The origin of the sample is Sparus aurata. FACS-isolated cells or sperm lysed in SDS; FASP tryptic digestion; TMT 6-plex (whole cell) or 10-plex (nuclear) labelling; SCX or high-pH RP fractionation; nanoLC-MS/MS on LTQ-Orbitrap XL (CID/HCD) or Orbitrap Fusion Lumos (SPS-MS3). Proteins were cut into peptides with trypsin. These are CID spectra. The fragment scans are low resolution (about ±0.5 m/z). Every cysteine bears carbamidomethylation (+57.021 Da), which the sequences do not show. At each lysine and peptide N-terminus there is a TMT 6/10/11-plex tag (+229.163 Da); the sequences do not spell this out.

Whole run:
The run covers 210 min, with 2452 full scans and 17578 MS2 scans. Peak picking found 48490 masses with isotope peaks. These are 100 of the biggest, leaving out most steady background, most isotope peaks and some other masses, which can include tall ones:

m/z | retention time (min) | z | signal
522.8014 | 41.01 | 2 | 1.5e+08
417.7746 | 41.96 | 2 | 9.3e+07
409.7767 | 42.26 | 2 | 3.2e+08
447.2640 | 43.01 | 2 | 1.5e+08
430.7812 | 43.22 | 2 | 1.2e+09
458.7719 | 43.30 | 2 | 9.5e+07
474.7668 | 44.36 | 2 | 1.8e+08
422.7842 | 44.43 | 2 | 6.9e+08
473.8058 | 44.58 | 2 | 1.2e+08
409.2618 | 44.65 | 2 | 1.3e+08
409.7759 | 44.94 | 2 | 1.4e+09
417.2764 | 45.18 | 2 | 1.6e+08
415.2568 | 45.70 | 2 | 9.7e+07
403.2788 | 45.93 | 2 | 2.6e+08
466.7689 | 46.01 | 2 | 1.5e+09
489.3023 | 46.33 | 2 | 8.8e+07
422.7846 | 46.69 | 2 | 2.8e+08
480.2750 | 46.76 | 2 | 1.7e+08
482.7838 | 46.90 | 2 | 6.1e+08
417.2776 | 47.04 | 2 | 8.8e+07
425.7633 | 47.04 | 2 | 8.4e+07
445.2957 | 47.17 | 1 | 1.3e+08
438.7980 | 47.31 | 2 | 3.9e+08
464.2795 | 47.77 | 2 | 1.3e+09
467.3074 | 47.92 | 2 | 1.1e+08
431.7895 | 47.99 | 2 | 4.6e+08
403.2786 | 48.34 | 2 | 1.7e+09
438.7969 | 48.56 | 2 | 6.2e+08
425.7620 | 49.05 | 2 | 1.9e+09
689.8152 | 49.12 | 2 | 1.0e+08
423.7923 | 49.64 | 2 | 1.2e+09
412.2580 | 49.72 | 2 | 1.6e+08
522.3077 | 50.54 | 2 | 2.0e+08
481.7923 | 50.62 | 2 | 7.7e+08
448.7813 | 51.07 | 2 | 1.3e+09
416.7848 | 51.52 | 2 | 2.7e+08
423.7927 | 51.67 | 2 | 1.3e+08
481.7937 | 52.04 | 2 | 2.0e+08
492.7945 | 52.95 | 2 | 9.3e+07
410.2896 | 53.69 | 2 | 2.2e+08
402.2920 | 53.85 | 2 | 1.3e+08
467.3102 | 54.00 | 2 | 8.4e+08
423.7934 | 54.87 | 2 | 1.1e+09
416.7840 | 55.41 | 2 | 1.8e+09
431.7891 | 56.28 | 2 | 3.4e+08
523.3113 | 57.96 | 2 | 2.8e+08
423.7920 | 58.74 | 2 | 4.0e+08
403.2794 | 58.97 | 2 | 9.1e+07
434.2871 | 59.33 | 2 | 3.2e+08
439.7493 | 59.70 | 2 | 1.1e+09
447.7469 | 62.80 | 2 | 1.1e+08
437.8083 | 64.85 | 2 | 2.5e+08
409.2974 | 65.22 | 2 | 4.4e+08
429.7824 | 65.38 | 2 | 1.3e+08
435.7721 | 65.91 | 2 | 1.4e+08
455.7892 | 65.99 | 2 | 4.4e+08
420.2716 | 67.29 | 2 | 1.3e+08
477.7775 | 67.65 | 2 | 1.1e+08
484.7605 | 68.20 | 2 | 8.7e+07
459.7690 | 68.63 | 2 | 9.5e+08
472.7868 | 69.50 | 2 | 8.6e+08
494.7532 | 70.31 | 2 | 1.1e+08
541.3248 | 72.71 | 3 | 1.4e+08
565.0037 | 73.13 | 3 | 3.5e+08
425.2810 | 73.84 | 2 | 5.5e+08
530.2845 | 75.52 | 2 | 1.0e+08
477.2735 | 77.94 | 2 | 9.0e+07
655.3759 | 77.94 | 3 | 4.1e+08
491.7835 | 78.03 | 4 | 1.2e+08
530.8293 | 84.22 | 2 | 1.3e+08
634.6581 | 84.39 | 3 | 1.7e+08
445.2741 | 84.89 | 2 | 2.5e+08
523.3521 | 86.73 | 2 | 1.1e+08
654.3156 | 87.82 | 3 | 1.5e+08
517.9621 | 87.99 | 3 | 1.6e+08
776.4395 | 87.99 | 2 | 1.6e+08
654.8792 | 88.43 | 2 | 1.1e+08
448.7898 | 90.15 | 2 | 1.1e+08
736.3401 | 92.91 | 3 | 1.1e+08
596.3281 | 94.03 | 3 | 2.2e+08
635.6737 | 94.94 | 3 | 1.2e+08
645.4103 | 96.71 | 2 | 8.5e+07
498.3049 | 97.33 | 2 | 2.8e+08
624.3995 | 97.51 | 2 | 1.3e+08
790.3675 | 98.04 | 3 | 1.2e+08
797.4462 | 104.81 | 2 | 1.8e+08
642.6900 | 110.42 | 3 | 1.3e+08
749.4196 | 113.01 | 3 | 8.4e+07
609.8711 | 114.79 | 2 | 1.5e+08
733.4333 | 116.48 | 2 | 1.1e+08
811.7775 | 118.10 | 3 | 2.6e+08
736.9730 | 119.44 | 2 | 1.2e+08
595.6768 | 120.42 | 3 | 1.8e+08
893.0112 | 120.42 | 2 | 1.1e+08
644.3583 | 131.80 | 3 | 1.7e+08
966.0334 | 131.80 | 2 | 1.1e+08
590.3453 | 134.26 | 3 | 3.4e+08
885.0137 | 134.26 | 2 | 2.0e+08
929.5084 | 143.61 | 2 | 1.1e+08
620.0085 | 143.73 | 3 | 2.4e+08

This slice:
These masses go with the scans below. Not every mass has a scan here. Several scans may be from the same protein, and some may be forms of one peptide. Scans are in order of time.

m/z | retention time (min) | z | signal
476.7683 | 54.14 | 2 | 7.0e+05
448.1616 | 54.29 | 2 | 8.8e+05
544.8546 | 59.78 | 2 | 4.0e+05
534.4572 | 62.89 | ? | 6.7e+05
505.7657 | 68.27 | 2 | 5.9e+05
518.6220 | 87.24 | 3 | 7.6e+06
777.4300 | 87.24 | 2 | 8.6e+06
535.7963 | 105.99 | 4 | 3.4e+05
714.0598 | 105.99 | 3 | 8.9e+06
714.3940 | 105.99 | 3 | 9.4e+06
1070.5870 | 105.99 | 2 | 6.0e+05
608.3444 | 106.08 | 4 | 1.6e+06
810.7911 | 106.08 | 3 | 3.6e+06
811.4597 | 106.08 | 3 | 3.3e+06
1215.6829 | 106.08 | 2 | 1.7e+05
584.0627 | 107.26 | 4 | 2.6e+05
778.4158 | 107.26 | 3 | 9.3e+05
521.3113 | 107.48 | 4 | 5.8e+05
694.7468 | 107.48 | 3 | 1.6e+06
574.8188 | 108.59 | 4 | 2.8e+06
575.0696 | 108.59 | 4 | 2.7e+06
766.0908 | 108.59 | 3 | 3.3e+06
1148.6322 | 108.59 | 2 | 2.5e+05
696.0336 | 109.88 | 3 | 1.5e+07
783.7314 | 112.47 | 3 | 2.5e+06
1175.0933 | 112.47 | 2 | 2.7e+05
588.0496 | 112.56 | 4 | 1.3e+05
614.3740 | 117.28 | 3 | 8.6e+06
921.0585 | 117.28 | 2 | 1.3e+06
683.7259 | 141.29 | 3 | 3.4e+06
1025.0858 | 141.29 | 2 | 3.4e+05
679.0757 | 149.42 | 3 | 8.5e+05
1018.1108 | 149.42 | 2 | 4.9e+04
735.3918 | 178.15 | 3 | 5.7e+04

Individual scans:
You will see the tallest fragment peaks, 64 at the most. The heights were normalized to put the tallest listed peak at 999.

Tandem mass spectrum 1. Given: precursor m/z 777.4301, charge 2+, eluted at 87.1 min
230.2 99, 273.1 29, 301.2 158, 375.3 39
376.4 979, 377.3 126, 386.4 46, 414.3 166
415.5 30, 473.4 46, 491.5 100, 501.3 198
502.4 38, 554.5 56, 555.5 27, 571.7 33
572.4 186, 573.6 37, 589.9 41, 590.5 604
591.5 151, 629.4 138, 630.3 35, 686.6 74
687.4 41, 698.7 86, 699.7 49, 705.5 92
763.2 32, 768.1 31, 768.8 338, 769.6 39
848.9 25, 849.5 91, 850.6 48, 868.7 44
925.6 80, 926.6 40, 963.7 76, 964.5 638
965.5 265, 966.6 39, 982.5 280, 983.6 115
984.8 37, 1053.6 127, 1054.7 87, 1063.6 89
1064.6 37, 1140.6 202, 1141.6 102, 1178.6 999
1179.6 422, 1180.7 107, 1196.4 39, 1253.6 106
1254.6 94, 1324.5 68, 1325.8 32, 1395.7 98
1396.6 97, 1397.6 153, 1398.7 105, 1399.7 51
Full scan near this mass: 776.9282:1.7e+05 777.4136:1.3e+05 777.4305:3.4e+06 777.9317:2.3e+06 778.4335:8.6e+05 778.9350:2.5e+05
What each peak is: 376.4 y1+, 590.5 y3+, 705.5 y4+, 925.6 y6+, 982.5 y7+, 1053.6 y8+, 1140.6 y9+, 1253.6 y10+, 301.2 b1+, 414.3 b2+, 501.3 b3+, 572.4 b4+, 629.4 b5+, 686.6 b6+, 849.5 b7+, 964.5 b8+, 1063.6 b9+, 1178.6 b10+, 554.5 b4-H2O+, 273.1 a1+, 386.4 a2+, 491.5 y2+ or y7++, 768.8 precursor-H2O++, 377.3 y1+ M+1, 415.5 b2+ M+1, 502.4 b3+ M+1, 555.5 b4-H2O+ M+1, 573.6 b4+ M+1, 591.5 y3+ M+1, 630.3 b5+ M+1, 926.6 y6+ M+1, 983.6 y7+ M+1, 1054.7 y8+ M+1, 1064.6 b9+ M+1, 1141.6 y9+ M+1, 1179.6 b10+ M+1, 1254.6 y10+ M+1
Peptide candidates:
- ALSAGGYDVDK	0.99
Source protein: Histone H1 (A0A671TIL1)

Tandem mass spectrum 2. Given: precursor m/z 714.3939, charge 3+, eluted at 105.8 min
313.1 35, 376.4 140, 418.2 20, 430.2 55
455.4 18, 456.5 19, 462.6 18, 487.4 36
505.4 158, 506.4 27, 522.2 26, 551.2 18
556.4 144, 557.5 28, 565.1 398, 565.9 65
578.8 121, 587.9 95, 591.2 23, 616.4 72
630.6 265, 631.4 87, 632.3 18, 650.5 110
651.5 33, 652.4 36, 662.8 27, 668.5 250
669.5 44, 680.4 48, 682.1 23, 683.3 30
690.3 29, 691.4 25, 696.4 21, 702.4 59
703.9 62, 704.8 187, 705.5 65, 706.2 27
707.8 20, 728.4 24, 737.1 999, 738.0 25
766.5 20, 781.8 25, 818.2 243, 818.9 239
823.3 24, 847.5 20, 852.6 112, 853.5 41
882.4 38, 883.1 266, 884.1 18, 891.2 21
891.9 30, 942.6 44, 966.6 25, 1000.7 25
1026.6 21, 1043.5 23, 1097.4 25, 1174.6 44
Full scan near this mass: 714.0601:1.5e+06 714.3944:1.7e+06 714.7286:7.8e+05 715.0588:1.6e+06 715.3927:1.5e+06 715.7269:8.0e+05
What each peak is: 376.4 y1+, 505.4 y2+, 668.5 y3+, 966.6 y6+, 430.2 b2+, 942.6 b7+, 1043.5 b8+, 1174.6 b9+, 587.9 b9++, 616.4 b10++, 680.4 b11++, 737.1 b12++, 818.9 b13++, 883.1 b14++, 487.4 y2-H2O+, 650.5 y3-H2O+, 578.8 b9-H2O++, 506.4 y2+ M+1, 669.5 y3+ M+1
Peptide candidates:
- TVPQSSITMGQLYEK as its M+1 isotope	0.99
Source protein: Gamma-aminobutyric acid receptor-associated protein-like 2 (GABARAPL2, A0A671X0Z3)

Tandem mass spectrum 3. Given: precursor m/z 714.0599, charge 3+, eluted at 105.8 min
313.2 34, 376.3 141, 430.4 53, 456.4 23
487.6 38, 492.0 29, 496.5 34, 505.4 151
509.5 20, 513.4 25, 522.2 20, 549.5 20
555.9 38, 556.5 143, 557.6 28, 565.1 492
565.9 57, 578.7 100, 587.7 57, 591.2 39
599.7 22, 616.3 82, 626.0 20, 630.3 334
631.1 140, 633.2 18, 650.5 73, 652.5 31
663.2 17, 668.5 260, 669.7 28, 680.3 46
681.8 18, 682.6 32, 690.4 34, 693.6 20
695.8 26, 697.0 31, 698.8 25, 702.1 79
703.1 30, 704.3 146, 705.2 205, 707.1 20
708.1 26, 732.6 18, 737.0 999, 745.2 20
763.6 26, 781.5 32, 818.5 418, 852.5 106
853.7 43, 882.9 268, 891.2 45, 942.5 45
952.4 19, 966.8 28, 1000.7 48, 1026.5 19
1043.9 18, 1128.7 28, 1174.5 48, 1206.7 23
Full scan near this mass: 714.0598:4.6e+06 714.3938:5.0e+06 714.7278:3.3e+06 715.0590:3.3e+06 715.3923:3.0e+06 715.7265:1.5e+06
What each peak is: 376.3 y1+, 505.4 y2+, 668.5 y3+, 781.5 y4+, 430.4 b2+, 942.5 b7+, 1174.5 b9+, 616.3 b10++, 737.0 b12++, 818.5 b13++, 882.9 b14++, 578.7 b9-H2O++, 669.7 y3+ M+1
Peptide candidates:
- TVPQSSITMGQLYEK	0.99
Source protein: Gamma-aminobutyric acid receptor-associated protein-like 2 (GABARAPL2, A0A671X0Z3)

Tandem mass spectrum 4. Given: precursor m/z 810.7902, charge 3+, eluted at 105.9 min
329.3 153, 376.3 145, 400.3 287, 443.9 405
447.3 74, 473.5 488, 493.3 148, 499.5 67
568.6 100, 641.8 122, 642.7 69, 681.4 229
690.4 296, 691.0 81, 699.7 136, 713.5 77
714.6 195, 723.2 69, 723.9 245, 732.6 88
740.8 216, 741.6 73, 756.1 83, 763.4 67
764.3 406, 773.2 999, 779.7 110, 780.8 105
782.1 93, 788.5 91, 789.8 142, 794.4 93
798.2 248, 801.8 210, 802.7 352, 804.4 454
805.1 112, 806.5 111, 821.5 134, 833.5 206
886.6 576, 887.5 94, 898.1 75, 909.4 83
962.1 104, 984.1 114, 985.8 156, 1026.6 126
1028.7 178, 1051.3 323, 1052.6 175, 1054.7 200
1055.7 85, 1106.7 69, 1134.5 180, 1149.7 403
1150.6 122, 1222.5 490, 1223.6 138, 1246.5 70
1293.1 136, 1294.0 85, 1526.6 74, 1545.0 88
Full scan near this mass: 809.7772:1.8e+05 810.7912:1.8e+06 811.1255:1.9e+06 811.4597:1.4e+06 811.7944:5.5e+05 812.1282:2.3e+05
What each peak is: 376.3 y1+, 1051.3 y21++, 723.9 b14++, 763.4 b15-H2O++, 329.3 b1+ or b5++, 805.1 precursor-H2O+++
Peptide candidates:
- VSLAGLTGPIGPPGPGGPNGEK	0.85
- another sequence or form	0.15
Source protein: Fibrillar collagen NC1 domain-containing protein (A0A671YCR5)

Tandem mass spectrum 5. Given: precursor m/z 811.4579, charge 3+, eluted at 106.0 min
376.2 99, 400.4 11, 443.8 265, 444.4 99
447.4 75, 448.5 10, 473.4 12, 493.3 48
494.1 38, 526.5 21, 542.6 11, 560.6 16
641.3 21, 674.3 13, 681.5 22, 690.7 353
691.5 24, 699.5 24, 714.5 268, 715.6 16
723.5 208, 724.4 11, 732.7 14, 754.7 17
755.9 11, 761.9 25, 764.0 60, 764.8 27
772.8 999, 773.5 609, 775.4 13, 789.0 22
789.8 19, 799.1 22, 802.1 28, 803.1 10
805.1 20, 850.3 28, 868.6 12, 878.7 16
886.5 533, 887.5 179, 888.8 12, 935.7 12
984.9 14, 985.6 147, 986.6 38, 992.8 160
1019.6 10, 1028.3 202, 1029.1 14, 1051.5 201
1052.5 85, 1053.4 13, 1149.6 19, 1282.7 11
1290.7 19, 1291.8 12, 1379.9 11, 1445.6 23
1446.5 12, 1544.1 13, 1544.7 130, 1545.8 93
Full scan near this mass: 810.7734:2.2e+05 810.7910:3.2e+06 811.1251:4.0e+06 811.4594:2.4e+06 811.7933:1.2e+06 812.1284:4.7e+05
What each peak is: none
Peptide candidates: unassigned

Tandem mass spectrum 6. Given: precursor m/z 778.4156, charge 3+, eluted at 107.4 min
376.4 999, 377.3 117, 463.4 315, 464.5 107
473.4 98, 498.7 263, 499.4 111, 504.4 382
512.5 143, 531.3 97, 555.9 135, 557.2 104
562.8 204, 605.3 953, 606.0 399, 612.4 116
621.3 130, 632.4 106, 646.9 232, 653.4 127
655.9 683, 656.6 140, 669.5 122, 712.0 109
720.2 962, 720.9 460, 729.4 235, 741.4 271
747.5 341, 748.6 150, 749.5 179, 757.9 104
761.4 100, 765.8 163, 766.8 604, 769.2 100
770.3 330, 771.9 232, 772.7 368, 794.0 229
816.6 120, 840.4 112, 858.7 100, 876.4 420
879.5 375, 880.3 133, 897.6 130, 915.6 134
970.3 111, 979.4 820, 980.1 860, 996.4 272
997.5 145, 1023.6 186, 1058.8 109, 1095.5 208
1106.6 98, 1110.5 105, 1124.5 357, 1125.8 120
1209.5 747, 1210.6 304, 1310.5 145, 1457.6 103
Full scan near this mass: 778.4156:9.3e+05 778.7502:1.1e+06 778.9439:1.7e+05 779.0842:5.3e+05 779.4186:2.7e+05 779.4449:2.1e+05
What each peak is: 376.4 y1+, 504.4 y2+, 632.4 y3+, 747.5 y4+, 876.4 y5+, 1023.6 y6+, 512.5 y6++, 1124.5 y7+, 562.8 y7++, 612.4 y8++, 669.5 y9++, 653.4 b5+, 897.6 b7+, 996.4 b8+, 498.7 b8++, 1110.5 b9+, 555.9 b9++, 1209.5 b10+, 605.3 b10++, 1310.5 b11+, 655.9 b11++, 1457.6 b12+, 794.0 b13++, 915.6 b15++, 979.4 b16++, 1106.6 y7-H2O+, 646.9 b11-H2O++, 720.2 b12-H2O++, 729.4 b12++ or y4-H2O+, 772.7 precursor-H2O+++, 377.3 y1+ M+1, 748.6 y4+ M+1, 997.5 b8+ M+1, 1210.6 b10+ M+1
Peptide candidates:
- GPVAVEDVNVTFEDQQK	0.99
Source protein: Prefoldin subunit 4 (PFDN4, A0A671U007)

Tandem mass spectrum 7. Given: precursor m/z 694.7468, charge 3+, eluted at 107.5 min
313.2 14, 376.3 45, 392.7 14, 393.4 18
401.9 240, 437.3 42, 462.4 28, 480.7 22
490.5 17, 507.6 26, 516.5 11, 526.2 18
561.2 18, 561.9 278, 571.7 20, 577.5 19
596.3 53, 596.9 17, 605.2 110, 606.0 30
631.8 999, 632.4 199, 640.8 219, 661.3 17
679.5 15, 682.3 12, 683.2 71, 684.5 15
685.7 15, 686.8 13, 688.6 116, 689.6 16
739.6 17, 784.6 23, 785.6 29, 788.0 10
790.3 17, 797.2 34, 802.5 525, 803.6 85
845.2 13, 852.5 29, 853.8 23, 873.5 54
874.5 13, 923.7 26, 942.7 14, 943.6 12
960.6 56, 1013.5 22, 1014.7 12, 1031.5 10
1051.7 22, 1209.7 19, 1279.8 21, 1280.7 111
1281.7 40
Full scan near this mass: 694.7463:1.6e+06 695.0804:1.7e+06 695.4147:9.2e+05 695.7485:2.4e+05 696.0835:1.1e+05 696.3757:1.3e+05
What each peak is: 376.3 y1+, 802.5 y5+, 401.9 y5++, 873.5 y6+, 437.3 y6++, 960.6 y7+, 480.7 y7++, 852.5 b6+, 923.7 b7+, 1051.7 b8+, 561.9 b9++, 1209.7 b10+, 605.2 b10++, 1280.7 b11+, 640.8 b11++, 797.2 b14++, 784.6 y5-H2O+, 1013.5 y8-H2O+, 596.3 b10-H2O++, 631.8 b11-H2O++, 803.6 y5+ M+1, 874.5 y6+ M+1, 1281.7 b11+ M+1
Peptide candidates:
- LLSPVIAQASAPQSNK	0.99
Source protein: Nuclear pore complex protein Nup93 (NUP93, A0A671V5B0)

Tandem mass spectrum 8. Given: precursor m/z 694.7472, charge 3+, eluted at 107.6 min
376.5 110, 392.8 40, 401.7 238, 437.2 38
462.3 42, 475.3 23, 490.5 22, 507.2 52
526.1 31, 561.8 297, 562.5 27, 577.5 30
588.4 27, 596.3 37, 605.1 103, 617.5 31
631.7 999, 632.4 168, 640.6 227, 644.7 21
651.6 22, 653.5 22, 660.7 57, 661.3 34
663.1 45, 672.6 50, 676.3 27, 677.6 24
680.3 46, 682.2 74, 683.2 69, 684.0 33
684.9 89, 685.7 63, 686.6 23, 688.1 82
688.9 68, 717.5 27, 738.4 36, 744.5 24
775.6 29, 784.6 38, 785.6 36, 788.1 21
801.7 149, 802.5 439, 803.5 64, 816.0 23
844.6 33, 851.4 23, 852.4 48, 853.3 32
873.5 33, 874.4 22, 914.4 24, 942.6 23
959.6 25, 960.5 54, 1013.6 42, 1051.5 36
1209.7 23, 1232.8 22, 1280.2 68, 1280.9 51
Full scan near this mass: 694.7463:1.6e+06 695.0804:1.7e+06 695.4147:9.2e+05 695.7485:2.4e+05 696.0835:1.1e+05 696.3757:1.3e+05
Same precursor as scan 7 and at about the same time. Shared peaks include scan 7's b9++, b10+, b11+, y1+, y5+, y5++, y6+ and y7+.
What each peak is: 376.5 y1+, 490.5 y2+, 577.5 y3+, 802.5 y5+, 401.7 y5++, 873.5 y6+, 960.5 y7+, 672.6 y11++, 640.6 b4+, 561.8 b9++, 1209.7 b10+, 1280.9 b11+, 631.7 b11-H2O++, 803.5 y5+ M+1, 874.4 y6+ M+1
Peptide candidates:
- LLSPVIAQASAPQSNK	0.99
Source protein: Nuclear pore complex protein Nup93 (NUP93, A0A671V5B0)

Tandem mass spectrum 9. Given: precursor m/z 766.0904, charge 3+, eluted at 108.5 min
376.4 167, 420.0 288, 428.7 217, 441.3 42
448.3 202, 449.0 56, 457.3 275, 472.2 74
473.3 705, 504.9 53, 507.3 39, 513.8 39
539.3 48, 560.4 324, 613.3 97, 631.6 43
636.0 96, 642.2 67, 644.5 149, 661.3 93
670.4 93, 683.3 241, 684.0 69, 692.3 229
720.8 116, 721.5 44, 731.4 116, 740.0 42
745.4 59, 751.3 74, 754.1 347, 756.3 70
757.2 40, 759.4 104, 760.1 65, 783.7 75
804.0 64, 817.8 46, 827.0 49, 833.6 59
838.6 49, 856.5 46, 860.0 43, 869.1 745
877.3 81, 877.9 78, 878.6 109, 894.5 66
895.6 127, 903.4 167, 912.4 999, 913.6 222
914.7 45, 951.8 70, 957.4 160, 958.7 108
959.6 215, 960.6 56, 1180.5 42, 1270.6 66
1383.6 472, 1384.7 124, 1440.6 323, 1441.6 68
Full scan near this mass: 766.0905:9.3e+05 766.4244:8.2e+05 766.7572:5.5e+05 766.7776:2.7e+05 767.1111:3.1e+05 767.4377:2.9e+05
What each peak is: 376.4 y1+, 473.3 y2+, 560.4 y3+, 631.6 y4+, 759.4 y5+, 856.5 y6+, 428.7 y6++, 457.3 y7++, 513.8 y8++, 670.4 y11++, 783.7 y13++, 827.0 y14++, 644.5 b4+, 731.4 b5+, 957.4 b7+, 1270.6 b10+, 636.0 b10++, 1383.6 b11+, 692.3 b11++, 1440.6 b12+, 720.8 b12++, 833.6 b14++, 869.1 b15++, 912.4 b16++, 838.6 y6-H2O+, 895.6 y7-H2O+, 661.3 y11-H2O++, 959.6 y17-H2O++, 683.3 b11-H2O++, 860.0 b15-H2O++, 903.4 b16-H2O++, 1384.7 b11+ M+1, 1441.6 b12+ M+1
Peptide candidates:
- MGLISPEPDTLGPQASPK	0.99
Source protein: Apoptosis facilitator Bcl-2-like protein 14 (bcl2l14, A0A671X9T3)

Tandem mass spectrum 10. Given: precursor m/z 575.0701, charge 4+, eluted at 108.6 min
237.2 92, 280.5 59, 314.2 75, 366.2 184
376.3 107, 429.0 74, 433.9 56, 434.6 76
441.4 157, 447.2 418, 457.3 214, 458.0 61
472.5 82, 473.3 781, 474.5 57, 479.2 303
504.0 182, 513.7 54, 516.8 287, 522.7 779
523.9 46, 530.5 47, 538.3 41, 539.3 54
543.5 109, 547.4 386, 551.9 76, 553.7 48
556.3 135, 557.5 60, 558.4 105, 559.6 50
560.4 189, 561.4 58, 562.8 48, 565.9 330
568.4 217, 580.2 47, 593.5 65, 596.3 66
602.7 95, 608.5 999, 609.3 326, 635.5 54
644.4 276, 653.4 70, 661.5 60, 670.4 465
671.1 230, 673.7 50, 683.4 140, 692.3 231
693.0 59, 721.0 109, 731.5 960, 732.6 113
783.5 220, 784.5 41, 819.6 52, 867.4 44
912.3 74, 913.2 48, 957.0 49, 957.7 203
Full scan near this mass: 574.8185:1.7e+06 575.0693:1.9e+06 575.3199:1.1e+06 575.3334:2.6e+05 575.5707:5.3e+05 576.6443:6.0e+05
What each peak is: 376.3 y1+, 473.3 y2+, 237.2 y2++, 560.4 y3+, 457.3 y7++, 670.4 y11++, 783.5 y13++, 644.4 b4+, 731.5 b5+, 692.3 b11++, 721.0 b12++, 683.4 b11-H2O++, 474.5 y2+ M+1, 561.4 y3+ M+1, 732.6 b5+ M+1
Peptide candidates:
- MGLISPEPDTLGPQASPK as its M+1 isotope	0.99
Source protein: Apoptosis facilitator Bcl-2-like protein 14 (bcl2l14, A0A671X9T3)

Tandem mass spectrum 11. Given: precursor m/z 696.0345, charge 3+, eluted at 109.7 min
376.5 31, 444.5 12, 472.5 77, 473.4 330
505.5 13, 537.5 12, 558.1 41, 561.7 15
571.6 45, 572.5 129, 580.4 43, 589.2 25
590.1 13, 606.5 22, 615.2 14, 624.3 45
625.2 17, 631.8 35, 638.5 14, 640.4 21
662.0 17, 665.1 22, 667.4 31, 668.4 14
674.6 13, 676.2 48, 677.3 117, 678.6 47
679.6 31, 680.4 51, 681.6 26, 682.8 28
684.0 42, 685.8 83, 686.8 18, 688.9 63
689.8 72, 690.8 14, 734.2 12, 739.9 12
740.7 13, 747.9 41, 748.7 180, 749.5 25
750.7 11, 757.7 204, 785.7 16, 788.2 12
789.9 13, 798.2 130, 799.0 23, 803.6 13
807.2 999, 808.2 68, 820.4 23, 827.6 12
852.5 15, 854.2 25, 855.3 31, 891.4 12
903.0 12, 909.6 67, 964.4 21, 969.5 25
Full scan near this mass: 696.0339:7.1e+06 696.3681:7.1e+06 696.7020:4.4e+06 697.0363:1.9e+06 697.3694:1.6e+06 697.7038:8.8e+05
What each peak is: none
Peptide candidates: unknown

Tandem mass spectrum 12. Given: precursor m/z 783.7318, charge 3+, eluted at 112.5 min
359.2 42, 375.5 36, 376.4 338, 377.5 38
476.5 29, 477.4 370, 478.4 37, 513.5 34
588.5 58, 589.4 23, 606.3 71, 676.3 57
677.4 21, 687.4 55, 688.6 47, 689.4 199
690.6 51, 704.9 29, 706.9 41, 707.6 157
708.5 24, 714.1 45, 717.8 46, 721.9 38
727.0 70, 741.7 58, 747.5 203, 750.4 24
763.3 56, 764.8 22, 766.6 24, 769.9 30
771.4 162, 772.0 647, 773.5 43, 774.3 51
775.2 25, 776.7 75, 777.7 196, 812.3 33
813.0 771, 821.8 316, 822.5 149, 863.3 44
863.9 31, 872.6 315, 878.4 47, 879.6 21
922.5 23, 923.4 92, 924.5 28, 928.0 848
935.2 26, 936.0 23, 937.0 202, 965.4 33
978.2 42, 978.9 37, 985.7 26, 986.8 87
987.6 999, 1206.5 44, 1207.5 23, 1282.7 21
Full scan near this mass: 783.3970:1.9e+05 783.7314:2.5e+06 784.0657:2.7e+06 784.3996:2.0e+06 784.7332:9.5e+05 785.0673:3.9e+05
What each peak is: 376.4 y1+, 477.4 y2+, 606.3 y3+, 707.6 y4+, 513.5 b3+, 676.3 b4+, 923.4 b6+, 1282.7 b9+, 721.9 b10++, 772.0 b11++, 821.8 b12++, 872.6 b13++, 937.0 b14++, 987.6 b15++, 359.2 y1-NH3+, 689.4 y4-H2O+, 813.0 b12-H2O++, 928.0 b14-H2O++, 777.7 precursor-H2O+++, 377.5 y1+ M+1, 478.4 y2+ M+1, 677.4 b4+ M+1, 690.6 y4-H2O+ M+1, 708.5 y4+ M+1, 924.5 b6+ M+1
Peptide candidates:
- IAVYSCPFDCTVTETK	0.99
Source protein: T-complex protein 1 subunit theta (CCT8, A0A671WRU4)

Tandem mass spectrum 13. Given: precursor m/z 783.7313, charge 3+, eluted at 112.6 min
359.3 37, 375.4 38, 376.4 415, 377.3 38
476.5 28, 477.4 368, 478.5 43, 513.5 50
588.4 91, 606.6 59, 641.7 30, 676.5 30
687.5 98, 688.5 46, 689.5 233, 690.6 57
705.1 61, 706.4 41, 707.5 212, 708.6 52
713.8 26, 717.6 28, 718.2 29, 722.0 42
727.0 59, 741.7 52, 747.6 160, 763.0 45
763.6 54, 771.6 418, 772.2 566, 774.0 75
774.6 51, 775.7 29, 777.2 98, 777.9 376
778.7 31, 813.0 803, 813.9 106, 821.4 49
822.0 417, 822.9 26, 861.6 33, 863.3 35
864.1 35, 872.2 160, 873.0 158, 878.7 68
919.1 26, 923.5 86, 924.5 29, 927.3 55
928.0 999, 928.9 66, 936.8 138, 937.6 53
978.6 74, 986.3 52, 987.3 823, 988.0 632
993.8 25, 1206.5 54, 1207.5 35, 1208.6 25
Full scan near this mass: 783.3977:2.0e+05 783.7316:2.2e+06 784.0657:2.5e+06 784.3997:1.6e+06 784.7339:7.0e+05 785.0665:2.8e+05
The same precursor as scan 12 and at about the same time. Recurring here: scan 12's b12++, b13++, b14++, b15++, y1+, y2+, y3+ and y4+.
What each peak is: 376.4 y1+, 477.4 y2+, 606.6 y3+, 707.5 y4+, 919.1 y13++, 513.5 b3+, 676.5 b4+, 923.5 b6+, 722.0 b10++, 772.2 b11++, 822.0 b12++, 872.2 b13++, 936.8 b14++, 987.3 b15++, 359.3 y1-NH3+, 588.4 y3-H2O+, 689.5 y4-H2O+, 813.0 b12-H2O++, 928.0 b14-H2O++, 777.9 precursor-H2O+++, 377.3 y1+ M+1, 478.5 y2+ M+1, 708.6 y4+ M+1, 924.5 b6+ M+1
Peptide candidates:
- IAVYSCPFDCTVTETK	0.99
Source protein: T-complex protein 1 subunit theta (CCT8, A0A671WRU4)

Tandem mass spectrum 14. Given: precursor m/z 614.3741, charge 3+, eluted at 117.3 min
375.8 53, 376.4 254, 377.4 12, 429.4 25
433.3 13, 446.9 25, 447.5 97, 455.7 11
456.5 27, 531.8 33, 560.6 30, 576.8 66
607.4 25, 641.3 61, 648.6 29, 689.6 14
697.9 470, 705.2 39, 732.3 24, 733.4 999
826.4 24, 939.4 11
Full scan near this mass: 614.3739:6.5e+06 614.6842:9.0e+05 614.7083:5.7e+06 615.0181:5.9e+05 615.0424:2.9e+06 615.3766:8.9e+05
What each peak is: 376.4 y1+, 447.5 y2+, 560.6 y3+, 689.6 y4+, 456.5 b2+, 641.3 b11++, 697.9 b12++, 733.4 b13++, 429.4 y2-H2O+, 607.4 y10-H2O++, 446.9 b8-H2O++, 377.4 y1+ M+1
Peptide candidates:
- LIPGAGATEIELAK	0.90
Source protein: T-complex protein 1 subunit theta (CCT8, A0A671WRU4)

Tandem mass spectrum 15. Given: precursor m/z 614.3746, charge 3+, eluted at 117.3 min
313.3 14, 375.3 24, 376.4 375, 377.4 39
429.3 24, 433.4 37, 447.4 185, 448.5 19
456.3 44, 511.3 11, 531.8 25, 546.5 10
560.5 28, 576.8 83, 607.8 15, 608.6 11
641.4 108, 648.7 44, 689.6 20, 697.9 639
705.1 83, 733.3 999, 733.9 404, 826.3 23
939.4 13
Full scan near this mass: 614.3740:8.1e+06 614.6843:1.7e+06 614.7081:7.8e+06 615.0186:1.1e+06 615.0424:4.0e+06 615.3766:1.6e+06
The same precursor as scan 14 and at about the same time. Recurring here: scan 14's b11++, b12++, b13++, y1+, y2+, y3+ and y4+.
What each peak is: 376.4 y1+, 447.4 y2+, 560.5 y3+, 689.6 y4+, 576.8 b10++, 641.4 b11++, 697.9 b12++, 733.3 b13++, 377.4 y1+ M+1, 448.5 y2+ M+1
Peptide candidates:
- LIPGAGATEIELAK	0.90
Source protein: T-complex protein 1 subunit theta (CCT8, A0A671WRU4)

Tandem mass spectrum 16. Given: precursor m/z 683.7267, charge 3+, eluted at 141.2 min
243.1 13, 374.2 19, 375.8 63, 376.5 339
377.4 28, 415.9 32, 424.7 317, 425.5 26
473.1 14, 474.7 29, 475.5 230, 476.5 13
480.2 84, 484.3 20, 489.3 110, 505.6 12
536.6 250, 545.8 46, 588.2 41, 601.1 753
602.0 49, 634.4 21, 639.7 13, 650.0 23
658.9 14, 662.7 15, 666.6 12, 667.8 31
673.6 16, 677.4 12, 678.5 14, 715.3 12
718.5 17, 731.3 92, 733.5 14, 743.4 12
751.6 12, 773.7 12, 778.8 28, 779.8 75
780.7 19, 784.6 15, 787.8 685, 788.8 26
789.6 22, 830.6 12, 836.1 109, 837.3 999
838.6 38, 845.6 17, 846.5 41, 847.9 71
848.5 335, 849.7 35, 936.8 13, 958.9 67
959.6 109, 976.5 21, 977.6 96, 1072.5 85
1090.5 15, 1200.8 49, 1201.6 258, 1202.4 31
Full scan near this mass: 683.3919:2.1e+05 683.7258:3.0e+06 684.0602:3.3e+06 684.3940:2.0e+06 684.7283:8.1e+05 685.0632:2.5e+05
What each peak is: 475.5 y2+, 848.5 y5+, 424.7 y5++, 977.6 y6+, 489.3 y6++, 545.8 y7++, 787.8 y12++, 846.5 b6+, 480.2 b7++, 1072.5 b8+, 1201.6 b9+, 601.1 b9++, 650.0 b10++, 837.3 b13++, 376.5 y1+ or y4++, 536.6 b8++ or y7-H2O++, 731.3 b11++ or y11++, 959.6 b7+ or y6-H2O+, 476.5 y2+ M+1, 849.7 y5+ M+1, 1202.4 b9+ M+1
Peptide candidates:
- DMLEAGILEPYLVK	0.99
Source protein: T-complex protein 1 subunit theta (CCT8, A0A671WRU4)

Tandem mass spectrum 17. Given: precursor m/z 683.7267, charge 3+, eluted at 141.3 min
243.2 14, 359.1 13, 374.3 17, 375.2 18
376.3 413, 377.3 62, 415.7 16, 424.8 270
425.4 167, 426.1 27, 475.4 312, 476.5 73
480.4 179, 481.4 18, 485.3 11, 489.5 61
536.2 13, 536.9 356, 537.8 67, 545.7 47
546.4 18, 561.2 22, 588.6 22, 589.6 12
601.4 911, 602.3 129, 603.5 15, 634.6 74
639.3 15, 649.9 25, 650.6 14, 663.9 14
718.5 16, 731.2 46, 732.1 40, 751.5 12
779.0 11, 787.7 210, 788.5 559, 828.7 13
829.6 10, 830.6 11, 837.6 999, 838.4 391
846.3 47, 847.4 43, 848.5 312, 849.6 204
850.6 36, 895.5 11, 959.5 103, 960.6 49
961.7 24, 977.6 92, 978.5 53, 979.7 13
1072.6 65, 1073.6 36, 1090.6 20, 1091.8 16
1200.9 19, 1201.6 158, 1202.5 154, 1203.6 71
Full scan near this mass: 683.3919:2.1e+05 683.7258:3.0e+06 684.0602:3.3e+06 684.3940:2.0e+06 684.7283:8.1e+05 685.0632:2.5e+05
The same precursor as scan 16 and at about the same time. Shared peaks include scan 16's b10++, b13++, y2+, y5+, y5++, y6+, y6++ and y12++.
What each peak is: 376.3 y1+, 475.4 y2+, 588.6 y3+, 848.5 y5+, 424.8 y5++, 977.6 y6+, 489.5 y6++, 787.7 y12++, 846.3 b6+, 959.5 b7+, 480.4 b7++, 1072.6 b8+, 536.9 b8++, 1201.6 b9+, 601.4 b9++, 649.9 b10++, 837.6 b13++, 377.3 y1+ M+1, 476.5 y2+ M+1, 849.6 y5+ M+1, 978.5 y6+ M+1
Peptide candidates:
- DMLEAGILEPYLVK	0.99
Source protein: T-complex protein 1 subunit theta (CCT8, A0A671WRU4)

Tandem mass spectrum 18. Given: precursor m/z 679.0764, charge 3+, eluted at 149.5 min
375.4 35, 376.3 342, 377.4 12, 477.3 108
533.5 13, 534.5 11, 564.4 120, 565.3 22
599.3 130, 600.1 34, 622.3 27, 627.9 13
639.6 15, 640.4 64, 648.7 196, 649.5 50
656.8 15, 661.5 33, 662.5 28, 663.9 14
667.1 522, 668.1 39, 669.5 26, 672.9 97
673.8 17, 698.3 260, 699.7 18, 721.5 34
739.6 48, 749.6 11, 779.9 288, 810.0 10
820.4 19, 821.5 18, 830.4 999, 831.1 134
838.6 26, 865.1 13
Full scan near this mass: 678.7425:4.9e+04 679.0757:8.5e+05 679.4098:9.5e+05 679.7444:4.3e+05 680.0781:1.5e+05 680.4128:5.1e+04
What each peak is: 376.3 y1+, 640.4 y3+, 739.6 y4+, 838.6 y5+, 599.3 b10++, 648.7 b11++, 698.3 b12++, 779.9 b13++, 830.4 b14++, 721.5 y4-H2O+, 377.4 y1+ M+1
Peptide candidates:
- VAVAEALSNLVVYTK	0.99
Source protein: Phosphoinositide phospholipase C (PLCZ1, A0A671X6G5)

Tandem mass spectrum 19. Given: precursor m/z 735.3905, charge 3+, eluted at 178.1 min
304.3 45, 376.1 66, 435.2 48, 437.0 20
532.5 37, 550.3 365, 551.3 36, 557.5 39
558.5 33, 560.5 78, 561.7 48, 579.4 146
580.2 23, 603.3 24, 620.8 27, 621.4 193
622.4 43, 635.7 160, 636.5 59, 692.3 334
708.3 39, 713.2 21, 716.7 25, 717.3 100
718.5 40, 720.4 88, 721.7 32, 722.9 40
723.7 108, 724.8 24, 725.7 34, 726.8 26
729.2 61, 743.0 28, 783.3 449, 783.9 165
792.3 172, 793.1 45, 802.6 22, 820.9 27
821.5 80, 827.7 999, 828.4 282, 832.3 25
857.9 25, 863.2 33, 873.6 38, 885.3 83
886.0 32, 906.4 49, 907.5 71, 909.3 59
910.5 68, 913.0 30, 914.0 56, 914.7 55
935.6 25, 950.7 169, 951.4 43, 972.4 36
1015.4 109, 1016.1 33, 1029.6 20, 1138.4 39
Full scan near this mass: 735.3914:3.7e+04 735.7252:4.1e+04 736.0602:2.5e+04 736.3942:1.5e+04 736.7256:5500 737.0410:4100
What each peak is: 304.3 y2+, 550.3 y4+, 621.4 y5+, 720.4 y6+, 821.5 y7+, 802.6 b5+, 873.6 b6+, 579.4 b9++, 692.3 b11++, 827.7 b14++, 1015.4 b17++, 783.9 b13-H2O++, 551.3 y4+ M+1, 622.4 y5+ M+1
Peptide candidates:
- QMAEIAVNAILTVADMER	0.99
Source protein: T-complex protein 1 subunit epsilon (CCT5, A0A671XH78)

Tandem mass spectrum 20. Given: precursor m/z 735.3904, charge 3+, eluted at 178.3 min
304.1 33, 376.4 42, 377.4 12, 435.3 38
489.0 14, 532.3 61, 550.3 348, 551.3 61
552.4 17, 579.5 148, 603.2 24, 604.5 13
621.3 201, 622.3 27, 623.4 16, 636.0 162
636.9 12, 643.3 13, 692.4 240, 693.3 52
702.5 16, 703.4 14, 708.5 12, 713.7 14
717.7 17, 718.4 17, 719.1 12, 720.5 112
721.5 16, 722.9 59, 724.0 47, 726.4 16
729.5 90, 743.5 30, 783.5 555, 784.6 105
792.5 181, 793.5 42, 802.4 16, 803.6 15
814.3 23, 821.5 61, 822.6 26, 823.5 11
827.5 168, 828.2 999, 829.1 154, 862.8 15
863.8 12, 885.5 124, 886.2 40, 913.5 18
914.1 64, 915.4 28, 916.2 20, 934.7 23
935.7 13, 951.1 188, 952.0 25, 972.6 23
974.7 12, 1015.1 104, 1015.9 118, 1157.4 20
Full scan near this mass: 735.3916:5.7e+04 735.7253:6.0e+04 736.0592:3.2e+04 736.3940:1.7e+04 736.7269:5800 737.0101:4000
The same precursor as scan 19 and at about the same time. The peaks in common include that scan's b11++, b14++, b17++, y2+, y4+, y5+, y6+ and y7+.
What each peak is: 304.1 y2+, 435.3 y3+, 550.3 y4+, 621.3 y5+, 720.5 y6+, 821.5 y7+, 934.7 y8+, 972.6 b7+, 579.5 b9++, 636.0 b10++, 692.4 b11++, 792.5 b13++, 828.2 b14++, 885.5 b15++, 951.1 b16++, 1015.9 b17++, 603.2 y5-H2O+, 783.5 b13-H2O++, 729.5 precursor-H2O+++, 551.3 y4+ M+1, 622.3 y5+ M+1, 721.5 y6+ M+1, 822.6 y7+ M+1, 935.7 y8+ M+1
Peptide candidates:
- QMAEIAVNAILTVADMER	0.99
Source protein: T-complex protein 1 subunit epsilon (CCT5, A0A671XH78)

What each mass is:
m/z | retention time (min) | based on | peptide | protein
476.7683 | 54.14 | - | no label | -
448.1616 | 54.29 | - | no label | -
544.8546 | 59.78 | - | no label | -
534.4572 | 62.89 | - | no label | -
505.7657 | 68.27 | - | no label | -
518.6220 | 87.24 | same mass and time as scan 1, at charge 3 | ALSAGGYDVDK | Histone H1 (A0A671TIL1)
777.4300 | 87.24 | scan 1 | ALSAGGYDVDK | Histone H1 (A0A671TIL1)
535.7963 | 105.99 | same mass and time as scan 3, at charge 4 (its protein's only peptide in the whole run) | TVPQSSITMGQLYEK | GABARAPL2 (rests on one peptide)
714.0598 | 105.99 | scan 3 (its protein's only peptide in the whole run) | TVPQSSITMGQLYEK | GABARAPL2 (rests on one peptide)
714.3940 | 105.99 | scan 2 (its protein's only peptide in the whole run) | TVPQSSITMGQLYEK as its M+1 isotope | GABARAPL2 (rests on one peptide)
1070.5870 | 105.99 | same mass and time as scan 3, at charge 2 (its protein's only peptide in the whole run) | TVPQSSITMGQLYEK | GABARAPL2 (rests on one peptide)
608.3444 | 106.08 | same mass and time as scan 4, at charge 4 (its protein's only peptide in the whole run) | VSLAGLTGPIGPPGPGGPNGEK | Fibrillar collagen NC1 domain-containing protein (A0A671YCR5) (rests on one peptide)
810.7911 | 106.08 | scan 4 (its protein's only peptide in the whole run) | VSLAGLTGPIGPPGPGGPNGEK | Fibrillar collagen NC1 domain-containing protein (A0A671YCR5) (rests on one peptide)
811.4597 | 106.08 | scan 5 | no label | -
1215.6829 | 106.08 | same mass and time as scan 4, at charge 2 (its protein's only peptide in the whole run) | VSLAGLTGPIGPPGPGGPNGEK | Fibrillar collagen NC1 domain-containing protein (A0A671YCR5) (rests on one peptide)
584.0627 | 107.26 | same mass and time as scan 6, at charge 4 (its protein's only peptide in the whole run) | GPVAVEDVNVTFEDQQK | PFDN4 (rests on one peptide)
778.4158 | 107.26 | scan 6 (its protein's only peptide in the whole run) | GPVAVEDVNVTFEDQQK | PFDN4 (rests on one peptide)
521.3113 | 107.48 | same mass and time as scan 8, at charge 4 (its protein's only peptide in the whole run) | LLSPVIAQASAPQSNK | NUP93 (rests on one peptide)
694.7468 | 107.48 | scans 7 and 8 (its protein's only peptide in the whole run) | LLSPVIAQASAPQSNK | NUP93 (rests on one peptide)
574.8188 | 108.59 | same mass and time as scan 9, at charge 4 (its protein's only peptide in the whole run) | MGLISPEPDTLGPQASPK | bcl2l14 (rests on one peptide)
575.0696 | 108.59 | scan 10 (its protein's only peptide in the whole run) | MGLISPEPDTLGPQASPK as its M+1 isotope | bcl2l14 (rests on one peptide)
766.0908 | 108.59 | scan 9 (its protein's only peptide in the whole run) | MGLISPEPDTLGPQASPK | bcl2l14 (rests on one peptide)
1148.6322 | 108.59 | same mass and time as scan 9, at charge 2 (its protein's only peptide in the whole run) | MGLISPEPDTLGPQASPK | bcl2l14 (rests on one peptide)
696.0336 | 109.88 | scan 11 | no label | -
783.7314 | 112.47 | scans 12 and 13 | IAVYSCPFDCTVTETK | CCT8
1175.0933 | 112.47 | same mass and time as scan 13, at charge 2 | IAVYSCPFDCTVTETK | CCT8
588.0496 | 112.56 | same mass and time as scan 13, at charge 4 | IAVYSCPFDCTVTETK | CCT8
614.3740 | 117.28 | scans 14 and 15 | LIPGAGATEIELAK | CCT8
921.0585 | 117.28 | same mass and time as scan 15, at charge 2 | LIPGAGATEIELAK | CCT8
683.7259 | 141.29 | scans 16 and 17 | DMLEAGILEPYLVK | CCT8
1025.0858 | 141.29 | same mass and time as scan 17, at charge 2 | DMLEAGILEPYLVK | CCT8
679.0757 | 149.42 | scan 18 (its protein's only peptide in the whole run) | VAVAEALSNLVVYTK | PLCZ1 (rests on one peptide)
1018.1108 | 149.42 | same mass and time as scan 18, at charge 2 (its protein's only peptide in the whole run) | VAVAEALSNLVVYTK | PLCZ1 (rests on one peptide)
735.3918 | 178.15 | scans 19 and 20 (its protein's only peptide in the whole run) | QMAEIAVNAILTVADMER | CCT5 (rests on one peptide)

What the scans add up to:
- Scans 12, 13, 14, 15, 16 and 17: 3 peptides of T-complex protein 1 subunit theta (CCT8, A0A671WRU4). These scans cover residues 239-254, 408-421 and 491-504 of its 557 residues.